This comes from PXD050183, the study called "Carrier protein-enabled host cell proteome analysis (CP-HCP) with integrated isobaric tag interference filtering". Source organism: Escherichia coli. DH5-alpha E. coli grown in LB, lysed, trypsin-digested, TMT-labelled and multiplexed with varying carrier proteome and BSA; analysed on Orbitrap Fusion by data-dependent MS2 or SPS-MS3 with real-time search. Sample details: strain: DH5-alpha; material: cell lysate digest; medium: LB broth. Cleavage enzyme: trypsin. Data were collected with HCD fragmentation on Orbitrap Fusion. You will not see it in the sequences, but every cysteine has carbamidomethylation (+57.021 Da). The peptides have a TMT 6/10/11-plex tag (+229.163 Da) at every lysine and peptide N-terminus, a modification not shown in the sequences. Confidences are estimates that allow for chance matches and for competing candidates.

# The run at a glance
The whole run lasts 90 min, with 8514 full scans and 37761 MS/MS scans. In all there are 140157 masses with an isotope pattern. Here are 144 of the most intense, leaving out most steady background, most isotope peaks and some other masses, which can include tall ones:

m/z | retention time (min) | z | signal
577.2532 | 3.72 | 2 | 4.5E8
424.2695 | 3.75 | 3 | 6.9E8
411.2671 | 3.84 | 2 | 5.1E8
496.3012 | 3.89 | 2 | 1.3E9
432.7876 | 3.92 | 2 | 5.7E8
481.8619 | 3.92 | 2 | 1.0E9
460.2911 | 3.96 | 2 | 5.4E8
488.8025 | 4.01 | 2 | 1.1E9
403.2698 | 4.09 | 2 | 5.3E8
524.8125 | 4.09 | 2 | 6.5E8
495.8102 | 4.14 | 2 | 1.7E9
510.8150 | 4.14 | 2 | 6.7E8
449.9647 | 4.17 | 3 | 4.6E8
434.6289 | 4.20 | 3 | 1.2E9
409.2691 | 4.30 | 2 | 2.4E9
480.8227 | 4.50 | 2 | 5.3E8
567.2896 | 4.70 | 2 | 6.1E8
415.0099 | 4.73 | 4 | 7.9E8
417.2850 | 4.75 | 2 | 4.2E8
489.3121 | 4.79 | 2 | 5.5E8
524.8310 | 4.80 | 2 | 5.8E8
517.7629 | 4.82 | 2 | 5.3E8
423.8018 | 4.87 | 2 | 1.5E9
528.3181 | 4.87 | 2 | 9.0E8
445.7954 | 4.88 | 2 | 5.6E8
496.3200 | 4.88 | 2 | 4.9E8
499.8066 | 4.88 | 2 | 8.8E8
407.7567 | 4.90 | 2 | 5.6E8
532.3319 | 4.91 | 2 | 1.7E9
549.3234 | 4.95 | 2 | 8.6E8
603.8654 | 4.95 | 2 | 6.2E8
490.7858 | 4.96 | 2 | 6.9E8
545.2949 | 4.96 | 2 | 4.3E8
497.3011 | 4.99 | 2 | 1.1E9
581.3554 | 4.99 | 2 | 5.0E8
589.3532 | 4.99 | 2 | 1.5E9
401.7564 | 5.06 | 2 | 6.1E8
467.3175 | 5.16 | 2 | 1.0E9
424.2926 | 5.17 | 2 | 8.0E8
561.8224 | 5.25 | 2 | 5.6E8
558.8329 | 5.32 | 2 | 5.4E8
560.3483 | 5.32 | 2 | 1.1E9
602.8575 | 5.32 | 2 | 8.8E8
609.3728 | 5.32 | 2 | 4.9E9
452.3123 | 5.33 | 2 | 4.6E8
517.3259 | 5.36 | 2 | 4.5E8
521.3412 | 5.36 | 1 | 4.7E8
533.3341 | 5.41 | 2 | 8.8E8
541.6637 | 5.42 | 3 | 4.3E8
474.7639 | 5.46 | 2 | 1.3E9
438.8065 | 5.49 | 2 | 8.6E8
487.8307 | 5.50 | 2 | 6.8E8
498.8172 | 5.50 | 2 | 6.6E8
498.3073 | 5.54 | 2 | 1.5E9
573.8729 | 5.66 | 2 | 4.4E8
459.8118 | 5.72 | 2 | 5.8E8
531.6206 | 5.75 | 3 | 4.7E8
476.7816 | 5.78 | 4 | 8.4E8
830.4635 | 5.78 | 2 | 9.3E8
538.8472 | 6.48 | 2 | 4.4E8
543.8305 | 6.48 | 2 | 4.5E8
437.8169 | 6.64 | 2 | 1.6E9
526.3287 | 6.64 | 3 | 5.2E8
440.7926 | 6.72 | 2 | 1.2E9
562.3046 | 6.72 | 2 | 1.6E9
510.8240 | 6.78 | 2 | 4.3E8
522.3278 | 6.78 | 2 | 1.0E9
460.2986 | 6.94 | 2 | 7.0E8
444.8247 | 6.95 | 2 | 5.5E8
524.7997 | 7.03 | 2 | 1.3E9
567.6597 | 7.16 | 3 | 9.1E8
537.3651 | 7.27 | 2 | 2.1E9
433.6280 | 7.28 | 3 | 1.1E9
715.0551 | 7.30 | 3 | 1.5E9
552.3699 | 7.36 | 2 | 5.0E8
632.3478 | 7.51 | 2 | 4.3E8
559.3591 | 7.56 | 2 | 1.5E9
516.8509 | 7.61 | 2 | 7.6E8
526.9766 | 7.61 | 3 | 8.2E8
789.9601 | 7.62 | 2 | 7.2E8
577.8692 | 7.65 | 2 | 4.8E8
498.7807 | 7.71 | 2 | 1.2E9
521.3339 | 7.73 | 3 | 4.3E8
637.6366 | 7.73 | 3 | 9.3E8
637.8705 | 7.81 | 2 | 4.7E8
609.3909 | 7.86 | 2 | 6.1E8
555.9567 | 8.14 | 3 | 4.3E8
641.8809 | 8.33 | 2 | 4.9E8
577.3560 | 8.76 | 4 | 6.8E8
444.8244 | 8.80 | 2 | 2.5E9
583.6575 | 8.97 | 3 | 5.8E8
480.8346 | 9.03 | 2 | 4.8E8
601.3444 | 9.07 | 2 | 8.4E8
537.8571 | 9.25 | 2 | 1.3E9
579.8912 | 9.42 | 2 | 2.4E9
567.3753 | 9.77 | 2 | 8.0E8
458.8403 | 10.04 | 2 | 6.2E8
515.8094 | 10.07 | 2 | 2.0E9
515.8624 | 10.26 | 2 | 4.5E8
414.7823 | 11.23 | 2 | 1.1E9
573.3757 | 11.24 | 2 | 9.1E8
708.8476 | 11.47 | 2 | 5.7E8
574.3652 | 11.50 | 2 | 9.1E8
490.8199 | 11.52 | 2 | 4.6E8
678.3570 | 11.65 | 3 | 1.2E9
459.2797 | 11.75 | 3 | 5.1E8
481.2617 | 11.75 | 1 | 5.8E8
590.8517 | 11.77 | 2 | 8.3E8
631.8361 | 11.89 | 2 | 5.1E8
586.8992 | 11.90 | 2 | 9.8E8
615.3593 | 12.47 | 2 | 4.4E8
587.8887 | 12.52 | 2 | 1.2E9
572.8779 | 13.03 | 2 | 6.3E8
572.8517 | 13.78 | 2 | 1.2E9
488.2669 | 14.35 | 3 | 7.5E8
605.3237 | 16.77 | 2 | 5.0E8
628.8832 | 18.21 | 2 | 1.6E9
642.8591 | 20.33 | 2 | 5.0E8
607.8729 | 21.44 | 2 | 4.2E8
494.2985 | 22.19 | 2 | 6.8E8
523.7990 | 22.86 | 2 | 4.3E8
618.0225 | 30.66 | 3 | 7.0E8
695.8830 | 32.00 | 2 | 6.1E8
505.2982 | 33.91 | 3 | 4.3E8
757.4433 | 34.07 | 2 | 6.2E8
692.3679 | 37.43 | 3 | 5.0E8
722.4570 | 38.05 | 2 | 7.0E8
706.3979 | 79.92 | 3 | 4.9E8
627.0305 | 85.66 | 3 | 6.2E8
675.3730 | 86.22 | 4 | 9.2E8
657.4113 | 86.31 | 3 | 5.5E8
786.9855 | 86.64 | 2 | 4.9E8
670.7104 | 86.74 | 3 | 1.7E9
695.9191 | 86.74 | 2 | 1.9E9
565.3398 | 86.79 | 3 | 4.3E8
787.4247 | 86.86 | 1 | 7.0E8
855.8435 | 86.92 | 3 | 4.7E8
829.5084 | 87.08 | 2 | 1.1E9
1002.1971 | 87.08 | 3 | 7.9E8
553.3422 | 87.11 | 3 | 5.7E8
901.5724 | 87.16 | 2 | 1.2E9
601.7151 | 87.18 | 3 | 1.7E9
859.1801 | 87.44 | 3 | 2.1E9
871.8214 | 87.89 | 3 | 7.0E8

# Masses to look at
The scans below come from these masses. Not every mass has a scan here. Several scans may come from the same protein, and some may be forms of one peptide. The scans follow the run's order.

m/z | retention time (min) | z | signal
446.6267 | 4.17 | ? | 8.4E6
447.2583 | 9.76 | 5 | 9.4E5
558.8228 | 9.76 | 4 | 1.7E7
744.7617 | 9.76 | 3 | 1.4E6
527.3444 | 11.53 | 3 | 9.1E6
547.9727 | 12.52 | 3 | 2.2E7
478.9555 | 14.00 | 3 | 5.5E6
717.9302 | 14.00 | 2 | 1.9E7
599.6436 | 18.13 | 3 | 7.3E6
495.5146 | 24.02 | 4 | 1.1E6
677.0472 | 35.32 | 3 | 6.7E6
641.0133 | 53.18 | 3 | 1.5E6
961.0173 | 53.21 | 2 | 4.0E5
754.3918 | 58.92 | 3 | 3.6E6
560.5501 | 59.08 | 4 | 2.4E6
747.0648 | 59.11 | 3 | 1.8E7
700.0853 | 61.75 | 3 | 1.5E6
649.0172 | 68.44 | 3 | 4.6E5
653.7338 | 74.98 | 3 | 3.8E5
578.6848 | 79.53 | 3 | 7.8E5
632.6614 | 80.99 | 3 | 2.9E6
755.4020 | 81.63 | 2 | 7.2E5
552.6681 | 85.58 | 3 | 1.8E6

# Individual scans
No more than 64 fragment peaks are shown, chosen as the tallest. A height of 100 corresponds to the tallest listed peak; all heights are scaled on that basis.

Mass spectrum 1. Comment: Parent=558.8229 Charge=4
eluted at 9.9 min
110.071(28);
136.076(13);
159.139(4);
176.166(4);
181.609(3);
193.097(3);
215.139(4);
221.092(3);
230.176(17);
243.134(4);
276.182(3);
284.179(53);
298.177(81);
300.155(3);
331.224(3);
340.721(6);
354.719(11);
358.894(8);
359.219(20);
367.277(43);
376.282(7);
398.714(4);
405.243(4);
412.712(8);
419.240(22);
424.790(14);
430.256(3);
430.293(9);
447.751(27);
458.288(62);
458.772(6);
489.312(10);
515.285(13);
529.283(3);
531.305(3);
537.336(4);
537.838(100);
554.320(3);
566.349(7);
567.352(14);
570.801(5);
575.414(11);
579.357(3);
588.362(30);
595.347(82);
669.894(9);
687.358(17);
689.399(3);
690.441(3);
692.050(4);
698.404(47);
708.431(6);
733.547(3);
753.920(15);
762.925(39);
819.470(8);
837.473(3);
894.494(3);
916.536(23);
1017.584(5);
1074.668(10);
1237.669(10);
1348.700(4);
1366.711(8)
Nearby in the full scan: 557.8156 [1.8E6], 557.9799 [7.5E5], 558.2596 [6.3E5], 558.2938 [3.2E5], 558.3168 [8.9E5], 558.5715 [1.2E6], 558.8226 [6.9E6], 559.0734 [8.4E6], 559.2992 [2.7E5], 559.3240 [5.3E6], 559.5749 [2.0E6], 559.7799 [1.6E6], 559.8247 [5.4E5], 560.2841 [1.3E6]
Peptide: EVHIEGYTPEDKK, probability 0.99
Protein: Probable Fe(2+)-trafficking protein (yggX, P0A8P4)
Matched peaks: imm(H) 110.071, imm(Y) 136.076, b3 2+ 298.177, a1 331.224, b4 2+ 354.719, y5 3+ 358.894, b1 359.219, y2 2+ 367.277, y1 376.282, b5 2+ 419.240, y3 2+ 424.790, a2 430.293, b6 2+ 447.751, b2 458.288, y4 2+ 489.312, b7 2+ 529.283, y5 2+ 537.838, p-H2O 4+ 554.320, a3 567.352, b8-H2O 2+ 570.801, y6-H2O 2+ 579.357, y6 2+ 588.362, b3 595.347, y7 2+ 669.894, y8-H2O 2+ 689.399, y8 2+ 698.404, b4 708.431, y2 733.547, y9-H2O 2+ 753.920, y9 2+ 762.925, y10 2+ 819.470, b5 837.473, b6 894.494, y5 1074.668, b9-H2O 1237.669, b10-H2O 1366.711

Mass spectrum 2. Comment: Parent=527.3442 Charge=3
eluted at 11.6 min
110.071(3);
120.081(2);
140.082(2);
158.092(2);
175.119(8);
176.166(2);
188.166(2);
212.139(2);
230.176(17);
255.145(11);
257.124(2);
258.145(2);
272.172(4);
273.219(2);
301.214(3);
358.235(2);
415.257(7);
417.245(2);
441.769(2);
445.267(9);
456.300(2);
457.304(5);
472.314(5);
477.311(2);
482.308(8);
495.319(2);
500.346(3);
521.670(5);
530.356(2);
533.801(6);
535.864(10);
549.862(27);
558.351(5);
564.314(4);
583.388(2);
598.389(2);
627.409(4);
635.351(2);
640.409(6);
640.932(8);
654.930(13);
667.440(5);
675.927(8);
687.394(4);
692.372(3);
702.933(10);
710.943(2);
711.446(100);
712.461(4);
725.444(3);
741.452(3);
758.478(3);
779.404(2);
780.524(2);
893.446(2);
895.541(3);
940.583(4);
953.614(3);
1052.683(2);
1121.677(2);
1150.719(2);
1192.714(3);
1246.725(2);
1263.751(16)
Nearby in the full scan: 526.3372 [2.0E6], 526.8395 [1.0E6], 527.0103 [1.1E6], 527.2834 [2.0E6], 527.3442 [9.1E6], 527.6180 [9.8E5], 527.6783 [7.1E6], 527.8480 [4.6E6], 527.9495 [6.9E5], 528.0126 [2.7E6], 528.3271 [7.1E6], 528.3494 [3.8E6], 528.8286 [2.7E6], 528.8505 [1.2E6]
Peptide: ANLVNKPLPR, probability 0.99
Protein: Polyphosphate kinase (ppk, P0A7B2)
Matched peaks: y1-NH3 158.092, y1 175.119, y2-NH3 255.145, y2 272.172, a1 273.219, b1 301.214, b2 415.257, y6 2+ 477.311, y4 482.308, a3 500.346, p-NH3 3+ 521.670, b6 2+ 549.862, y8 2+ 583.388, b7 2+ 598.389, b4 627.409, y9 2+ 640.409, b8 2+ 654.930, b5 741.452, y6 953.614, y7 1052.683

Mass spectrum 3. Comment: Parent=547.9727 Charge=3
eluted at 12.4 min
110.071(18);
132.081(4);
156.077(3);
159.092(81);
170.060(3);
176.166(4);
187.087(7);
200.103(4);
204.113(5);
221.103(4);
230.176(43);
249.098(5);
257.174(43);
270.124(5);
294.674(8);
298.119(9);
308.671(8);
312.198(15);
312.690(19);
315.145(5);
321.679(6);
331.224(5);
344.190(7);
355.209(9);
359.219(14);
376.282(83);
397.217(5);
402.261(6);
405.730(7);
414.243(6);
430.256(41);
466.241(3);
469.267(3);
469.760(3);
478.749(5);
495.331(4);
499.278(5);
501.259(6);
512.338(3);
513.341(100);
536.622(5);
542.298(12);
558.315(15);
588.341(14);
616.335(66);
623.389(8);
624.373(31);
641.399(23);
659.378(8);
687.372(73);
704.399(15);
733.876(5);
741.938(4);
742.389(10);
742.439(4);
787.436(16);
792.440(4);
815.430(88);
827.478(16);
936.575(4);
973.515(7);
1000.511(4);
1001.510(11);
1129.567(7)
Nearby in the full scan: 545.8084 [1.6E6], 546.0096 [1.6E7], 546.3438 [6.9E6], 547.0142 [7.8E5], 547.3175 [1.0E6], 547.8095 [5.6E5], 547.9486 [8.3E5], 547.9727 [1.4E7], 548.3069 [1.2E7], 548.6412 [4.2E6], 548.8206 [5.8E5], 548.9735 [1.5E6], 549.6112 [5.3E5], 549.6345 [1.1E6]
Peptide: EAWAQWQHK, probability 0.99
Protein: Probable Fe(2+)-trafficking protein (yggX, P0A8P4)
Matched peaks: imm(H) 110.071, imm(W) 159.092, int(AQ) 200.103, y2 2+ 257.174, y3-NH3 2+ 312.690, a1 331.224, b1 359.219, y1 376.282, a2 402.261, y4-NH3 2+ 405.730, y4 2+ 414.243, b2 430.256, y5-NH3 2+ 469.760, y2-H2O 495.331, y2 513.341, p-NH3 3+ 542.298, a3 588.341, b3 616.335, y3-H2O 623.389, y3-NH3 624.373, y3 641.399, a4 659.378, b4 687.372, a5 787.436, b5 815.430, y4 827.478, a6 973.515, b6 1001.510, b7 1129.567

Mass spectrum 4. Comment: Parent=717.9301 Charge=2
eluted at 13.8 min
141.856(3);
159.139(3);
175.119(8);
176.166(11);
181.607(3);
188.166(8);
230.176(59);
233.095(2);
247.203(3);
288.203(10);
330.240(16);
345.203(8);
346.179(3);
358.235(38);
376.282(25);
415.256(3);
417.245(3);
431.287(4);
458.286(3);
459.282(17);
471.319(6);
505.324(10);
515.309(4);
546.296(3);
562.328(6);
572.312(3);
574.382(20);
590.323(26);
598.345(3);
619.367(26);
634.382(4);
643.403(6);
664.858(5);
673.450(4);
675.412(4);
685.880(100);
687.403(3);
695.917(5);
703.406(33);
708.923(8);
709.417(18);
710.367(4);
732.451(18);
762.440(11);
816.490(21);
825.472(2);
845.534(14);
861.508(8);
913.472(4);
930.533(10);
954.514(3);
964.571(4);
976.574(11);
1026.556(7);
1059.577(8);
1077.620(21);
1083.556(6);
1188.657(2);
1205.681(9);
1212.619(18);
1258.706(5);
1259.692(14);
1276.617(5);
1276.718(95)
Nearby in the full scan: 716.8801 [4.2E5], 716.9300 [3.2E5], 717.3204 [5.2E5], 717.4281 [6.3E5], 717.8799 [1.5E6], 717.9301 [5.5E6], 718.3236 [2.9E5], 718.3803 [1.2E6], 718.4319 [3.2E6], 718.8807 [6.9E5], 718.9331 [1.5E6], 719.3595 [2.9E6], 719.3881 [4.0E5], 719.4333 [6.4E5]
Peptide: QTMLINEK, probability 0.99
Protein: Probable Fe(2+)-trafficking protein (yggX, P0A8P4)
Matched peaks: int(TM) 233.095, a1 330.240, b1 358.235, y1 376.282, a2 431.287, b2 459.282, y2 505.324, a3 562.328, b3-H2O 572.312, b3 590.323, y3 619.367, a4 675.412, b4 703.406, p-H2O 2+ 708.923, p-NH3 2+ 709.417, y4 732.451, b5 816.490, y5 845.534, b6 930.533, y6 976.574, b7 1059.577, y7 1077.620

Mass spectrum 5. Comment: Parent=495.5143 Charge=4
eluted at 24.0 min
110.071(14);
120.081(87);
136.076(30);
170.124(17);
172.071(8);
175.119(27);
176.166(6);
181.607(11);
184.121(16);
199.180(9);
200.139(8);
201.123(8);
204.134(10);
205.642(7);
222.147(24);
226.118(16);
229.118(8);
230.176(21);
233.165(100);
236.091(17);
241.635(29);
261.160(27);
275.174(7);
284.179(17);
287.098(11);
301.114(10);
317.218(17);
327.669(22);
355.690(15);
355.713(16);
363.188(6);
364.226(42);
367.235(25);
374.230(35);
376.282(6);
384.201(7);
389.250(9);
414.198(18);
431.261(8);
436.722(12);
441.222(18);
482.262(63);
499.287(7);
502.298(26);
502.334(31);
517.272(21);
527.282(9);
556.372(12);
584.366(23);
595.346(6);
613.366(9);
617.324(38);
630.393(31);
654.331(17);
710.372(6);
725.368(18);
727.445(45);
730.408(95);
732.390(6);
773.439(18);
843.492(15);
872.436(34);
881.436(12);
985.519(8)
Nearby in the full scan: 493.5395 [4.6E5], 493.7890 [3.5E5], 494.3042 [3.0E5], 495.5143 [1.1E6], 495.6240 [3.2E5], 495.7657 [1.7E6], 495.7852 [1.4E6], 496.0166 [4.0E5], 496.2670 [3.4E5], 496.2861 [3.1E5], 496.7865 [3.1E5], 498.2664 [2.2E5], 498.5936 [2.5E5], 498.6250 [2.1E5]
Peptide: HDLDGNLIFAHNLDR, probability 0.99
Protein: Pyridoxal phosphate phosphatase YigL (yigL, Q8X8L6)
Matched peaks: imm(H) 110.071, imm(F) 120.081, y1 175.119, b1 2+ 184.121, b2 2+ 241.635, int(DGN) 287.098, y5 2+ 327.669, b4 2+ 355.690, y6 2+ 363.188, b1 367.235, b5 2+ 384.201, y7 2+ 436.722, b6 2+ 441.222, b2 482.262, y4 517.272, b3 595.346, y5 654.331, b4 710.372, y6 725.368, y7 872.436, b6 881.436, y8 985.519

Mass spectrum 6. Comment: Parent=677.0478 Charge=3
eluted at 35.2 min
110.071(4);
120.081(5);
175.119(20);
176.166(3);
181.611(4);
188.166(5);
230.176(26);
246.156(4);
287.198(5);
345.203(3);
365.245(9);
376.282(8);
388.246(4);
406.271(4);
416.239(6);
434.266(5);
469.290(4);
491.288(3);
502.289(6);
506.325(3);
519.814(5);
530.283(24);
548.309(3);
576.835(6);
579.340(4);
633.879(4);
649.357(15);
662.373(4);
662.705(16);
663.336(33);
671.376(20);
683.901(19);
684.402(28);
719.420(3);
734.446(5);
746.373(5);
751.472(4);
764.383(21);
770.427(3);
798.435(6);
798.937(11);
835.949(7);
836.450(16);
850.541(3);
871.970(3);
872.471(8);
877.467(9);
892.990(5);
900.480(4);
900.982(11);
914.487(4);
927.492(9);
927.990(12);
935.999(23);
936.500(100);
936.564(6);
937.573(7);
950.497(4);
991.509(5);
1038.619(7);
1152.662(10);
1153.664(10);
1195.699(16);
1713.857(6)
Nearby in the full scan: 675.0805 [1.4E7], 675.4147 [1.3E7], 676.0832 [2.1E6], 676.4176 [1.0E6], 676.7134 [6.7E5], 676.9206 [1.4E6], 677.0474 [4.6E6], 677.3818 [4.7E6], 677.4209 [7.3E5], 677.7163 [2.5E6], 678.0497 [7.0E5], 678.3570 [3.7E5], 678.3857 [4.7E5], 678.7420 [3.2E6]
Peptide: no peptide assigned

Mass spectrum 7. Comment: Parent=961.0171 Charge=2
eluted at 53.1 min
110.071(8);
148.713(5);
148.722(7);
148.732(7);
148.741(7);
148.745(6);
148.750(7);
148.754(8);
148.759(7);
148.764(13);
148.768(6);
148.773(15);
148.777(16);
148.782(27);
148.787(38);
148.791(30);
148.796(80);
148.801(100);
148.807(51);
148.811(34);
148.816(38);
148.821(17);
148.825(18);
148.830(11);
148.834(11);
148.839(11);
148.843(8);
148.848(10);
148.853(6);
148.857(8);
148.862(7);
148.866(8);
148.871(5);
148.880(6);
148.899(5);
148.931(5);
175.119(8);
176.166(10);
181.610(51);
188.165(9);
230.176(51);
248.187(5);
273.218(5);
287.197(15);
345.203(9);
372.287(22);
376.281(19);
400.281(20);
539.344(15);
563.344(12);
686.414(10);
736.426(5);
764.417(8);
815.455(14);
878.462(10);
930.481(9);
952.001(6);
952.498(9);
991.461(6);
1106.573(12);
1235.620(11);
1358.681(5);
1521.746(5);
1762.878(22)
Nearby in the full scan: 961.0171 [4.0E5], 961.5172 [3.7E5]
Peptide: GIYSNNLDEFYK, probability 0.99
Protein: Polyphosphate kinase (ppk, P0A7B2)
Matched peaks: b1 287.197, a2 372.287, y1 376.281, b2 400.281, y2 539.344, b3 563.344, y3 686.414, a5 736.426, b5 764.417, y4 815.455, b6 878.462, y5 930.481, p-H2O 2+ 952.001, p-NH3 2+ 952.498, b8 1106.573, b9 1235.620, y9 1358.681, y10 1521.746

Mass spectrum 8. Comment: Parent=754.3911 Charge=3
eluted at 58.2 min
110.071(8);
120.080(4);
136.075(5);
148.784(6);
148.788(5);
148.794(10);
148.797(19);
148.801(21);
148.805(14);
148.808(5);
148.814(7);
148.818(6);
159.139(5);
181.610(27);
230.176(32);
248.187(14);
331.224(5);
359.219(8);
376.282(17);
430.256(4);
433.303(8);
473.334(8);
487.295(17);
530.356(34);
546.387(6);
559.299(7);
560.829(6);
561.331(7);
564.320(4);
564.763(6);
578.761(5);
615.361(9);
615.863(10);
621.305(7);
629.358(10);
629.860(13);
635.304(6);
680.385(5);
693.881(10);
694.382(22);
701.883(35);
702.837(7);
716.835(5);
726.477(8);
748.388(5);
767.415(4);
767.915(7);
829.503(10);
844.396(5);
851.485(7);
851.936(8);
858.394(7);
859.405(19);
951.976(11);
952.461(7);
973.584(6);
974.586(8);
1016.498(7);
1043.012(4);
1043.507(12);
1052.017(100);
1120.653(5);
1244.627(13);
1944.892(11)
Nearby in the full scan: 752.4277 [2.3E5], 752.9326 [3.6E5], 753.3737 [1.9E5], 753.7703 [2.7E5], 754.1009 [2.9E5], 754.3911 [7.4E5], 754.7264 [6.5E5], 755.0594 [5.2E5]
Peptide: not identified

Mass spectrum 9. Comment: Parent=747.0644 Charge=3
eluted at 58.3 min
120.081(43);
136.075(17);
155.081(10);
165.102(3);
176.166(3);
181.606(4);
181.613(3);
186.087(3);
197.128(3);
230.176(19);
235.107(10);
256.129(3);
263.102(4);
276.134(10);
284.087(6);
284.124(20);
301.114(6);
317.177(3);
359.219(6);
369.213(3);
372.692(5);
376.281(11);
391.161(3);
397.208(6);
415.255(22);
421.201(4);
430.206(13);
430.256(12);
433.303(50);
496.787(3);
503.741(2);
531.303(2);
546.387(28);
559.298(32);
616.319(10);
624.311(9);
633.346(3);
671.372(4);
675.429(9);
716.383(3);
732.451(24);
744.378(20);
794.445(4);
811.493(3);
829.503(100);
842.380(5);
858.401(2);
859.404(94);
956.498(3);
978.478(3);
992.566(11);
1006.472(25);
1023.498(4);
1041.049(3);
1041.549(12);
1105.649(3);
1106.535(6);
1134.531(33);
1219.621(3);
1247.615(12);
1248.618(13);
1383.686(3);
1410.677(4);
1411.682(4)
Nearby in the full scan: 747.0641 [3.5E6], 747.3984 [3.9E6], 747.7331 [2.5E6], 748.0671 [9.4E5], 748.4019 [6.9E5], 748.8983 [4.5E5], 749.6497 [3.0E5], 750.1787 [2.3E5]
Peptide: EAEGQDFQLYPGELGK, probability 0.99
Protein: Probable Fe(2+)-trafficking protein (yggX, P0A8P4)
Matched peaks: imm(F) 120.081, imm(Y) 136.075, int(PG) 155.081, int(GQ) 186.087, int(DF-CO) 235.107, int(DF) 263.102, int(FQ) 276.134, int(PGE) 284.124, int(GQD) 301.114, b1 359.219, y1 376.281, int(QDF) 391.161, int(PGEL) 397.208, y6 2+ 415.255, b2 430.256, y2 433.303, y7 2+ 496.787, a3 531.303, y3 546.387, b3 559.298, b4 616.319, y4 675.429, a5 716.383, y5 732.451, b5 744.378, y6-H2O 811.493, y6 829.503, b6-NH3 842.380, b6 859.404, a7 978.478, y7 992.566, b7 1006.472, y8 1105.649, a8 1106.535, b8 1134.531, a9 1219.621, b9 1247.615, b9 13C 1248.618, b10 1410.677, b10 13C 1411.682

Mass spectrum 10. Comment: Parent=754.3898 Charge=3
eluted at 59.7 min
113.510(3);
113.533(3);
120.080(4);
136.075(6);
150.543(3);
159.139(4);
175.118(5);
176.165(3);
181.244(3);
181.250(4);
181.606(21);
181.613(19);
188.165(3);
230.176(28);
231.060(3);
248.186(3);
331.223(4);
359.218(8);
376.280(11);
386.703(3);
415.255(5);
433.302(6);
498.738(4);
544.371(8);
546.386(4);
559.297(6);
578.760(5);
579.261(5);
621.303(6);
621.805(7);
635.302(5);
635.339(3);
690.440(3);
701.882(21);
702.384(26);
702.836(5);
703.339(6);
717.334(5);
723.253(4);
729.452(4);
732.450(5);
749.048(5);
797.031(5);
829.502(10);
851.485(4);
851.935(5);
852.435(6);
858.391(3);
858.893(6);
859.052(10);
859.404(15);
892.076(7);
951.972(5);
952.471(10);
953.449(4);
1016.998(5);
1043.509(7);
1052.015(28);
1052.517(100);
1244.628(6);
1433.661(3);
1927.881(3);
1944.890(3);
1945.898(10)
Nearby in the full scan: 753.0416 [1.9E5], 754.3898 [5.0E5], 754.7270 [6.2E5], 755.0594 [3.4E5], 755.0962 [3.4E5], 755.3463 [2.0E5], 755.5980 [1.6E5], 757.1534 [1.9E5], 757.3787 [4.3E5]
Peptide: no confident match

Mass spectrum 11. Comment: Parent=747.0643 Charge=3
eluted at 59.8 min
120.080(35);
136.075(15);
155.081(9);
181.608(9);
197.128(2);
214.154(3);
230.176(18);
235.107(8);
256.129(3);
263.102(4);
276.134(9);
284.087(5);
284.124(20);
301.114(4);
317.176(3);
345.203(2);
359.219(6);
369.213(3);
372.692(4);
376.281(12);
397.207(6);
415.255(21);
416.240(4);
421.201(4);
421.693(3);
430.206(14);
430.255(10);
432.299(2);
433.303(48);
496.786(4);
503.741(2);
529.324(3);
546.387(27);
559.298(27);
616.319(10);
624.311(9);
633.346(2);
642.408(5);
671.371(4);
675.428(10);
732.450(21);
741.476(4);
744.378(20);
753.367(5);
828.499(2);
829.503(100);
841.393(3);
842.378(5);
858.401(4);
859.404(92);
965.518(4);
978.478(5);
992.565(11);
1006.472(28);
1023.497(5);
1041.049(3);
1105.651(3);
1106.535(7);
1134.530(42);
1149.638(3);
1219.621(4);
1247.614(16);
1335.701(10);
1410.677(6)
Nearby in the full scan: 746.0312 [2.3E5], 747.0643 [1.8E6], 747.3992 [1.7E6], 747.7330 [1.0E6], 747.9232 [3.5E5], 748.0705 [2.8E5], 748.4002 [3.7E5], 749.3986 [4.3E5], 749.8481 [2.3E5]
Same precursor as scan 9, but 2 min later. Recurring here: that scan's y3, y4, y5, y6, y6 2+, y7, y7 2+ and y8.
Peptide: EAEGQDFQLYPGELGK, probability 0.99
Protein: Probable Fe(2+)-trafficking protein (yggX, P0A8P4)
Matched peaks: imm(F) 120.080, imm(Y) 136.075, int(PG) 155.081, int(DF-CO) 235.107, int(DF) 263.102, int(FQ) 276.134, int(PGE) 284.124, int(GQD) 301.114, b1 359.219, y1 376.281, int(PGEL) 397.207, y6 2+ 415.255, b2 430.255, y2 433.303, y7 2+ 496.786, y3 546.387, b3 559.298, b4 616.319, y4 675.428, y5 732.450, b5 744.378, y6 829.503, b6-H2O 841.393, b6-NH3 842.378, b6 859.404, a7 978.478, y7 992.565, b7 1006.472, y8 1105.651, a8 1106.535, b8 1134.530, a9 1219.621, b9 1247.614, b10 1410.677

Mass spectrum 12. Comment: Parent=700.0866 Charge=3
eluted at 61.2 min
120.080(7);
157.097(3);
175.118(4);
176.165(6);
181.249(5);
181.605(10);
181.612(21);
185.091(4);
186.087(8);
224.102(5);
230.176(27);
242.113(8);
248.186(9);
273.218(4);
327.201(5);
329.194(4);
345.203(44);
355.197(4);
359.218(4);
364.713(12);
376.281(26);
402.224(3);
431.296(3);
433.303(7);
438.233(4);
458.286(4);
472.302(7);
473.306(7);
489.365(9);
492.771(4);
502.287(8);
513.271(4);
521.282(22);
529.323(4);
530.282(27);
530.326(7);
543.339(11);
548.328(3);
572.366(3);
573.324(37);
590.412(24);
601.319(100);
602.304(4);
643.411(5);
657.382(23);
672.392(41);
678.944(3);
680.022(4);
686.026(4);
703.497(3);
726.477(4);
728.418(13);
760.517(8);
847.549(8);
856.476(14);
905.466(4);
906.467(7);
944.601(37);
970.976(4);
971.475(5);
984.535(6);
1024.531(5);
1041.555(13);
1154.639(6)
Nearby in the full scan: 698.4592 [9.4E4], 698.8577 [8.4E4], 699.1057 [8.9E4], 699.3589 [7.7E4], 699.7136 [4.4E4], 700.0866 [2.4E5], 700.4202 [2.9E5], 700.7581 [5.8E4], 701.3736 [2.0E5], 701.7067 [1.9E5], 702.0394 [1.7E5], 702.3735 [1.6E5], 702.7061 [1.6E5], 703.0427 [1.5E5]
Peptide: EIANAQQGLPSGITLK, probability 0.99
Protein: Polyphosphate kinase (ppk, P0A7B2)
Matched peaks: int(PSG-H2O) 224.102, int(PSG) 242.113, b1 359.218, y1 376.281, b2 472.302, y2 489.365, b3 543.339, y3 590.412, b4 657.382, y4 703.497, b5 728.418, y5 760.517, y6 847.549, b6 856.476, y7 944.601, b7 984.535, b8-NH3 1024.531, b8 1041.555, b9 1154.639

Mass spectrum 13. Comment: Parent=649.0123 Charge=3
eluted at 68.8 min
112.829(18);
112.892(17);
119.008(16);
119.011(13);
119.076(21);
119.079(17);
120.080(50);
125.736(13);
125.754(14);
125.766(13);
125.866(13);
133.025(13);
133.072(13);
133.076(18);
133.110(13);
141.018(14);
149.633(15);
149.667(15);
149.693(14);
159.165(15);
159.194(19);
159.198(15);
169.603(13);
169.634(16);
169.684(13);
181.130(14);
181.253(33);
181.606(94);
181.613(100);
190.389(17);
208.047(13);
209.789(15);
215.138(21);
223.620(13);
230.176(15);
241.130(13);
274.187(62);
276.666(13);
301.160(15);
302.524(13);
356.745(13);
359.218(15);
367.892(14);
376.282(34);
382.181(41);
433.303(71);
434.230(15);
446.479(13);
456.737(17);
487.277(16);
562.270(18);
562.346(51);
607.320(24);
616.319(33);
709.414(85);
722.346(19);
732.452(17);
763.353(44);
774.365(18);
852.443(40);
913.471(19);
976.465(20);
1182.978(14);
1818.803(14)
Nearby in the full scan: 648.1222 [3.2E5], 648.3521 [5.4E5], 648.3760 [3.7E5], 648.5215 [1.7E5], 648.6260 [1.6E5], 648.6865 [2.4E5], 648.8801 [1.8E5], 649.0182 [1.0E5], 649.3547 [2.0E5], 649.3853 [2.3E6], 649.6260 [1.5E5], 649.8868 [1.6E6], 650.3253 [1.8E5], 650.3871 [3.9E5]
Peptide: EQEM(+15.99)VNFLFEGK, probability 0.99
Protein: Probable Fe(2+)-trafficking protein (yggX, P0A8P4)
Matched peaks: imm(F) 120.080, b1 359.218, y1 376.282, y2 433.303, b2 487.277, y3 562.346, b3 616.319, y4 709.414, b4 763.353, b6 976.465

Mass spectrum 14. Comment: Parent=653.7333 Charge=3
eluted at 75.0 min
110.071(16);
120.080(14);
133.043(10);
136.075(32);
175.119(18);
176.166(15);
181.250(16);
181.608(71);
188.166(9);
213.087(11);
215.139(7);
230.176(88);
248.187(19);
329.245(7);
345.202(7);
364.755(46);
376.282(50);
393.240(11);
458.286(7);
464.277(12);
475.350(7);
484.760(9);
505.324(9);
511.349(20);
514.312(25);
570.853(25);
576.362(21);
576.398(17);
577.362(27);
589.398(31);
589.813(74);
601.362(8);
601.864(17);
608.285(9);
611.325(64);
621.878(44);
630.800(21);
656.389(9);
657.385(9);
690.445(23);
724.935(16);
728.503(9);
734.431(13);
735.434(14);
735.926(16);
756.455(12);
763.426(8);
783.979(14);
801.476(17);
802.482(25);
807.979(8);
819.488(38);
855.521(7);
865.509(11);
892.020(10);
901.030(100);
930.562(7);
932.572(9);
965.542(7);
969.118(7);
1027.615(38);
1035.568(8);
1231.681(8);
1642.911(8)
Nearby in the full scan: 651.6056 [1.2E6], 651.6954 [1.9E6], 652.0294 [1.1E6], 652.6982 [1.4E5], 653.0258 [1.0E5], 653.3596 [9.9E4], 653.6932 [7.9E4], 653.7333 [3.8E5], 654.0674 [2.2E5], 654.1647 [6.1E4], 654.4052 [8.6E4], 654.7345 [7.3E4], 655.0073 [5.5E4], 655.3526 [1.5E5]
Peptide: YALLEIPSDKVPR, probability 0.99
Protein: Polyphosphate kinase (ppk, P0A7B2)
Matched peaks: imm(Y) 136.075, y1 175.119, y4 2+ 364.755, b1 393.240, b2 464.277, y7 2+ 514.312, y8 2+ 570.853, b3 577.362, int(PSDK) 657.385, b4 690.445, y4 728.503, int(PSDKV) 756.455, y12 2+ 783.979, b5-H2O 801.476, b5 819.488, y6 930.562, b6 932.572, y7 1027.615, b9 1231.681

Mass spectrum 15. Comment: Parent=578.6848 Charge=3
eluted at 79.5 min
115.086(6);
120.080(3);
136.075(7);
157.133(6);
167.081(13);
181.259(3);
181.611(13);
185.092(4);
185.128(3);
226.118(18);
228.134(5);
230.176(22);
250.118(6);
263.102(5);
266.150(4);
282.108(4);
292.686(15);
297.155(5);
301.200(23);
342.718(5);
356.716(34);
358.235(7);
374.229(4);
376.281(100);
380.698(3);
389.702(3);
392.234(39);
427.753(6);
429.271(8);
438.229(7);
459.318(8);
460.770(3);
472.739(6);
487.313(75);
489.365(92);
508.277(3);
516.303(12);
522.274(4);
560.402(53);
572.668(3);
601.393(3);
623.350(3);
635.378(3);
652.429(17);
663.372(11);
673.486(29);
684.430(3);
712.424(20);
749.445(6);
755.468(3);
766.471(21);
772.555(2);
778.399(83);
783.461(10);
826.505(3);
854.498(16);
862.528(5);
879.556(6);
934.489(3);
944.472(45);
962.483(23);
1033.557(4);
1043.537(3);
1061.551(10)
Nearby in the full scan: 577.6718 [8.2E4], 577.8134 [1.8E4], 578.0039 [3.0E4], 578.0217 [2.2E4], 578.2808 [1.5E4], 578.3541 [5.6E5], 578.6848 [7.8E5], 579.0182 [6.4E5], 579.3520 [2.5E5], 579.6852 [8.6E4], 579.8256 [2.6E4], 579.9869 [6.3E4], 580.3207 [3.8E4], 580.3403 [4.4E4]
Peptide: QASFDPSVLAIK, probability 0.99
Protein: Polyphosphate kinase (ppk, P0A7B2)
Matched peaks: imm(F) 120.080, b1 358.235, y1 376.281, b2 429.271, y2 489.365, b3 516.303, y3 560.402, a4 635.378, b4 663.372, y4 673.486, y5 772.555, b5 778.399, a7 934.489, b7-H2O 944.472, b7 962.483, a8 1033.557, b8-H2O 1043.537, b8 1061.551

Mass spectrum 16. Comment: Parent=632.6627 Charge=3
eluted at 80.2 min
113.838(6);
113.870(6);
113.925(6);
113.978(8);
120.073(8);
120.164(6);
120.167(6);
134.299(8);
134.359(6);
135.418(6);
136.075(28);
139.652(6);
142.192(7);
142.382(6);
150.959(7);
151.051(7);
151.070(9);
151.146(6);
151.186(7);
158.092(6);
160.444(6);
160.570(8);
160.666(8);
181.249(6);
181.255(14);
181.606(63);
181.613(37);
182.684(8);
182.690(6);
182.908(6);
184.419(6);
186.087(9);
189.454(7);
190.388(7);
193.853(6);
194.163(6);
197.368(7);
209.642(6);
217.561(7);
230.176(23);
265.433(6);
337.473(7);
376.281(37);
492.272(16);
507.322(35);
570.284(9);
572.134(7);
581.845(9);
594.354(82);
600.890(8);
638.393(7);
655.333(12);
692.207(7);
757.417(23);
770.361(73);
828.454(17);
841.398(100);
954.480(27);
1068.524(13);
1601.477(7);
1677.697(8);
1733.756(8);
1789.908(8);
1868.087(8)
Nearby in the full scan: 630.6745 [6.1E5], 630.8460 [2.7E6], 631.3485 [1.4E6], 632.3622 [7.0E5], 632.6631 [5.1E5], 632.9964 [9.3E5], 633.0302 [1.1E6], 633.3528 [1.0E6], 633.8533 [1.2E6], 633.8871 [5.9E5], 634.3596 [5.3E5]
Peptide: FDYDALNAYSMK, probability 0.99
Protein: Polyphosphate kinase (ppk, P0A7B2)
Matched peaks: imm(Y) 136.075, int(NA-CO) 158.092, int(NA) 186.087, y1 376.281, b2 492.272, y2 507.322, y3 594.354, b3 655.333, y4 757.417, b4 770.361, y5 828.454, b5 841.398, b6 954.480, b7 1068.524

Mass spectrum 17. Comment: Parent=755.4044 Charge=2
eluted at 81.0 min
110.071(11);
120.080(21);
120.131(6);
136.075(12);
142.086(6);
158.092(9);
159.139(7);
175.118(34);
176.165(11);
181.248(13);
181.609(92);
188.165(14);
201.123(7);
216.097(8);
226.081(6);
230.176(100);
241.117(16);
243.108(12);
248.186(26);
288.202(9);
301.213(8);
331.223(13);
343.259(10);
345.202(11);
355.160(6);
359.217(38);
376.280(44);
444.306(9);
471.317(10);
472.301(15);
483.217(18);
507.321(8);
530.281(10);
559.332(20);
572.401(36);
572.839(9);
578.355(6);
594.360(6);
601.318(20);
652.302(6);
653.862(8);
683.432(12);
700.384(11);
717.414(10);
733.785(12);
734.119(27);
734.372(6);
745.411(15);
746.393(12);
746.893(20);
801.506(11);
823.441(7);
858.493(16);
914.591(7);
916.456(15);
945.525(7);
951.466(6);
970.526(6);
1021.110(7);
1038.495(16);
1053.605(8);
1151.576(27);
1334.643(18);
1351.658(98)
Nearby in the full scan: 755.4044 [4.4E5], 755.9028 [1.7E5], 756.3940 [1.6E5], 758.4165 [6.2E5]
Peptide: ELSWLSFNER, probability 0.99
Protein: Polyphosphate kinase (ppk, P0A7B2)
Matched peaks: imm(F) 120.080, y1-NH3 158.092, y1 175.118, a1 331.223, b1 359.217, a2 444.306, b2 472.301, b3 559.332, y5 652.302, a4 717.414, b4 745.411, p-H2O 2+ 746.393, p-NH3 2+ 746.893, b5 858.493, b6 945.525, y7 951.466, y8 1038.495, y9 1151.576

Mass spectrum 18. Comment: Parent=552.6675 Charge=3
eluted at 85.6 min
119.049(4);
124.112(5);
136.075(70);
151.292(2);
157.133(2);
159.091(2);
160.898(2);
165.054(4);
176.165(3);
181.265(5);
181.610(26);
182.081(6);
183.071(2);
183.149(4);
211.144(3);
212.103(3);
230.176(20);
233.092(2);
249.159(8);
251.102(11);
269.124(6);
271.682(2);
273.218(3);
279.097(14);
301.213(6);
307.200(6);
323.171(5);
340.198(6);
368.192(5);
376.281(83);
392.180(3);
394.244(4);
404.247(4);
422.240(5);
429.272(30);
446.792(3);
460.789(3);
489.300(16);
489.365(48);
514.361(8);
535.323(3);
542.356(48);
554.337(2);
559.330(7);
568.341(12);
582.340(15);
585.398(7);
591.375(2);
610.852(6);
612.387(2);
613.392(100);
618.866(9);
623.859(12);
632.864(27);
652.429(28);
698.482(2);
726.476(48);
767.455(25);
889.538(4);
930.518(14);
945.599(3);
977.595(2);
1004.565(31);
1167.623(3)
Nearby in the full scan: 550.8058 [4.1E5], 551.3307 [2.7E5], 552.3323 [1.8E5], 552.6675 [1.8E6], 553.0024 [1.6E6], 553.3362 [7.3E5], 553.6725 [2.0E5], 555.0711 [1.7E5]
Peptide: AQLAIYDYIK, probability 0.99
Protein: Polyphosphate kinase (ppk, P0A7B2)
Matched peaks: imm(Y) 136.075, a1 273.218, b1 301.213, y1 376.281, b2 429.272, y2 489.365, a3 514.361, b3 542.356, a4 585.398, b4 613.392, y3 652.429, a5 698.482, b5 726.476, y4 767.455, b6 889.538, y5 930.518, b7 1004.565, b8 1167.623

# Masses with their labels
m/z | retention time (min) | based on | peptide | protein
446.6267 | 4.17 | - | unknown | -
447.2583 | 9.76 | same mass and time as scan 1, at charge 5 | EVHIEGYTPEDKK | yggX
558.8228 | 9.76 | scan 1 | EVHIEGYTPEDKK | yggX
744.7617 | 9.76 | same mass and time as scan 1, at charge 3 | EVHIEGYTPEDKK | yggX
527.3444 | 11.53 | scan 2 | ANLVNKPLPR | ppk
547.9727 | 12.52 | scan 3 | EAWAQWQHK | yggX
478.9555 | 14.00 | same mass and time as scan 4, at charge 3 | QTMLINEK | yggX
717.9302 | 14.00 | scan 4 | QTMLINEK | yggX
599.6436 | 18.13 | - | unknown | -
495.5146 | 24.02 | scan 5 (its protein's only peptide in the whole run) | HDLDGNLIFAHNLDR | yigL (rests on one peptide)
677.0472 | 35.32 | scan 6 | unknown | -
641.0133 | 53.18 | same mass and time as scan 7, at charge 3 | GIYSNNLDEFYK | ppk
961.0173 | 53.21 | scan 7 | GIYSNNLDEFYK | ppk
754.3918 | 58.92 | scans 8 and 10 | unknown | -
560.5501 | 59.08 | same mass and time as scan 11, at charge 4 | EAEGQDFQLYPGELGK | yggX
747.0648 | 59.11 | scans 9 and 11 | EAEGQDFQLYPGELGK | yggX
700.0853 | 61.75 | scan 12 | EIANAQQGLPSGITLK | ppk
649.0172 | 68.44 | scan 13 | EQEM(+15.99)VNFLFEGK | yggX
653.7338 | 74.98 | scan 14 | YALLEIPSDKVPR | ppk
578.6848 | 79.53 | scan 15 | QASFDPSVLAIK | ppk
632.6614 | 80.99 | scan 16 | FDYDALNAYSMK | ppk
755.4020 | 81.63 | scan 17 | ELSWLSFNER | ppk
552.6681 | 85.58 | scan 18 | AQLAIYDYIK | ppk

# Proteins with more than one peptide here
- Scans 1, 3, 4, 9, 11 and 13: 5 peptides of Probable Fe(2+)-trafficking protein (yggX, P0A8P4). These scans cover residues 13-28, 37-53 and 67-91 of its 91 residues.
- Scans 2, 7, 12, 14, 15, 16, 17 and 18: 8 peptides of Polyphosphate kinase (ppk, P0A7B2). These scans cover residues 11-20, 40-51, 169-181, 215-226, 309-318, 359-370, 521-536 and 673-682 of its 688 residues.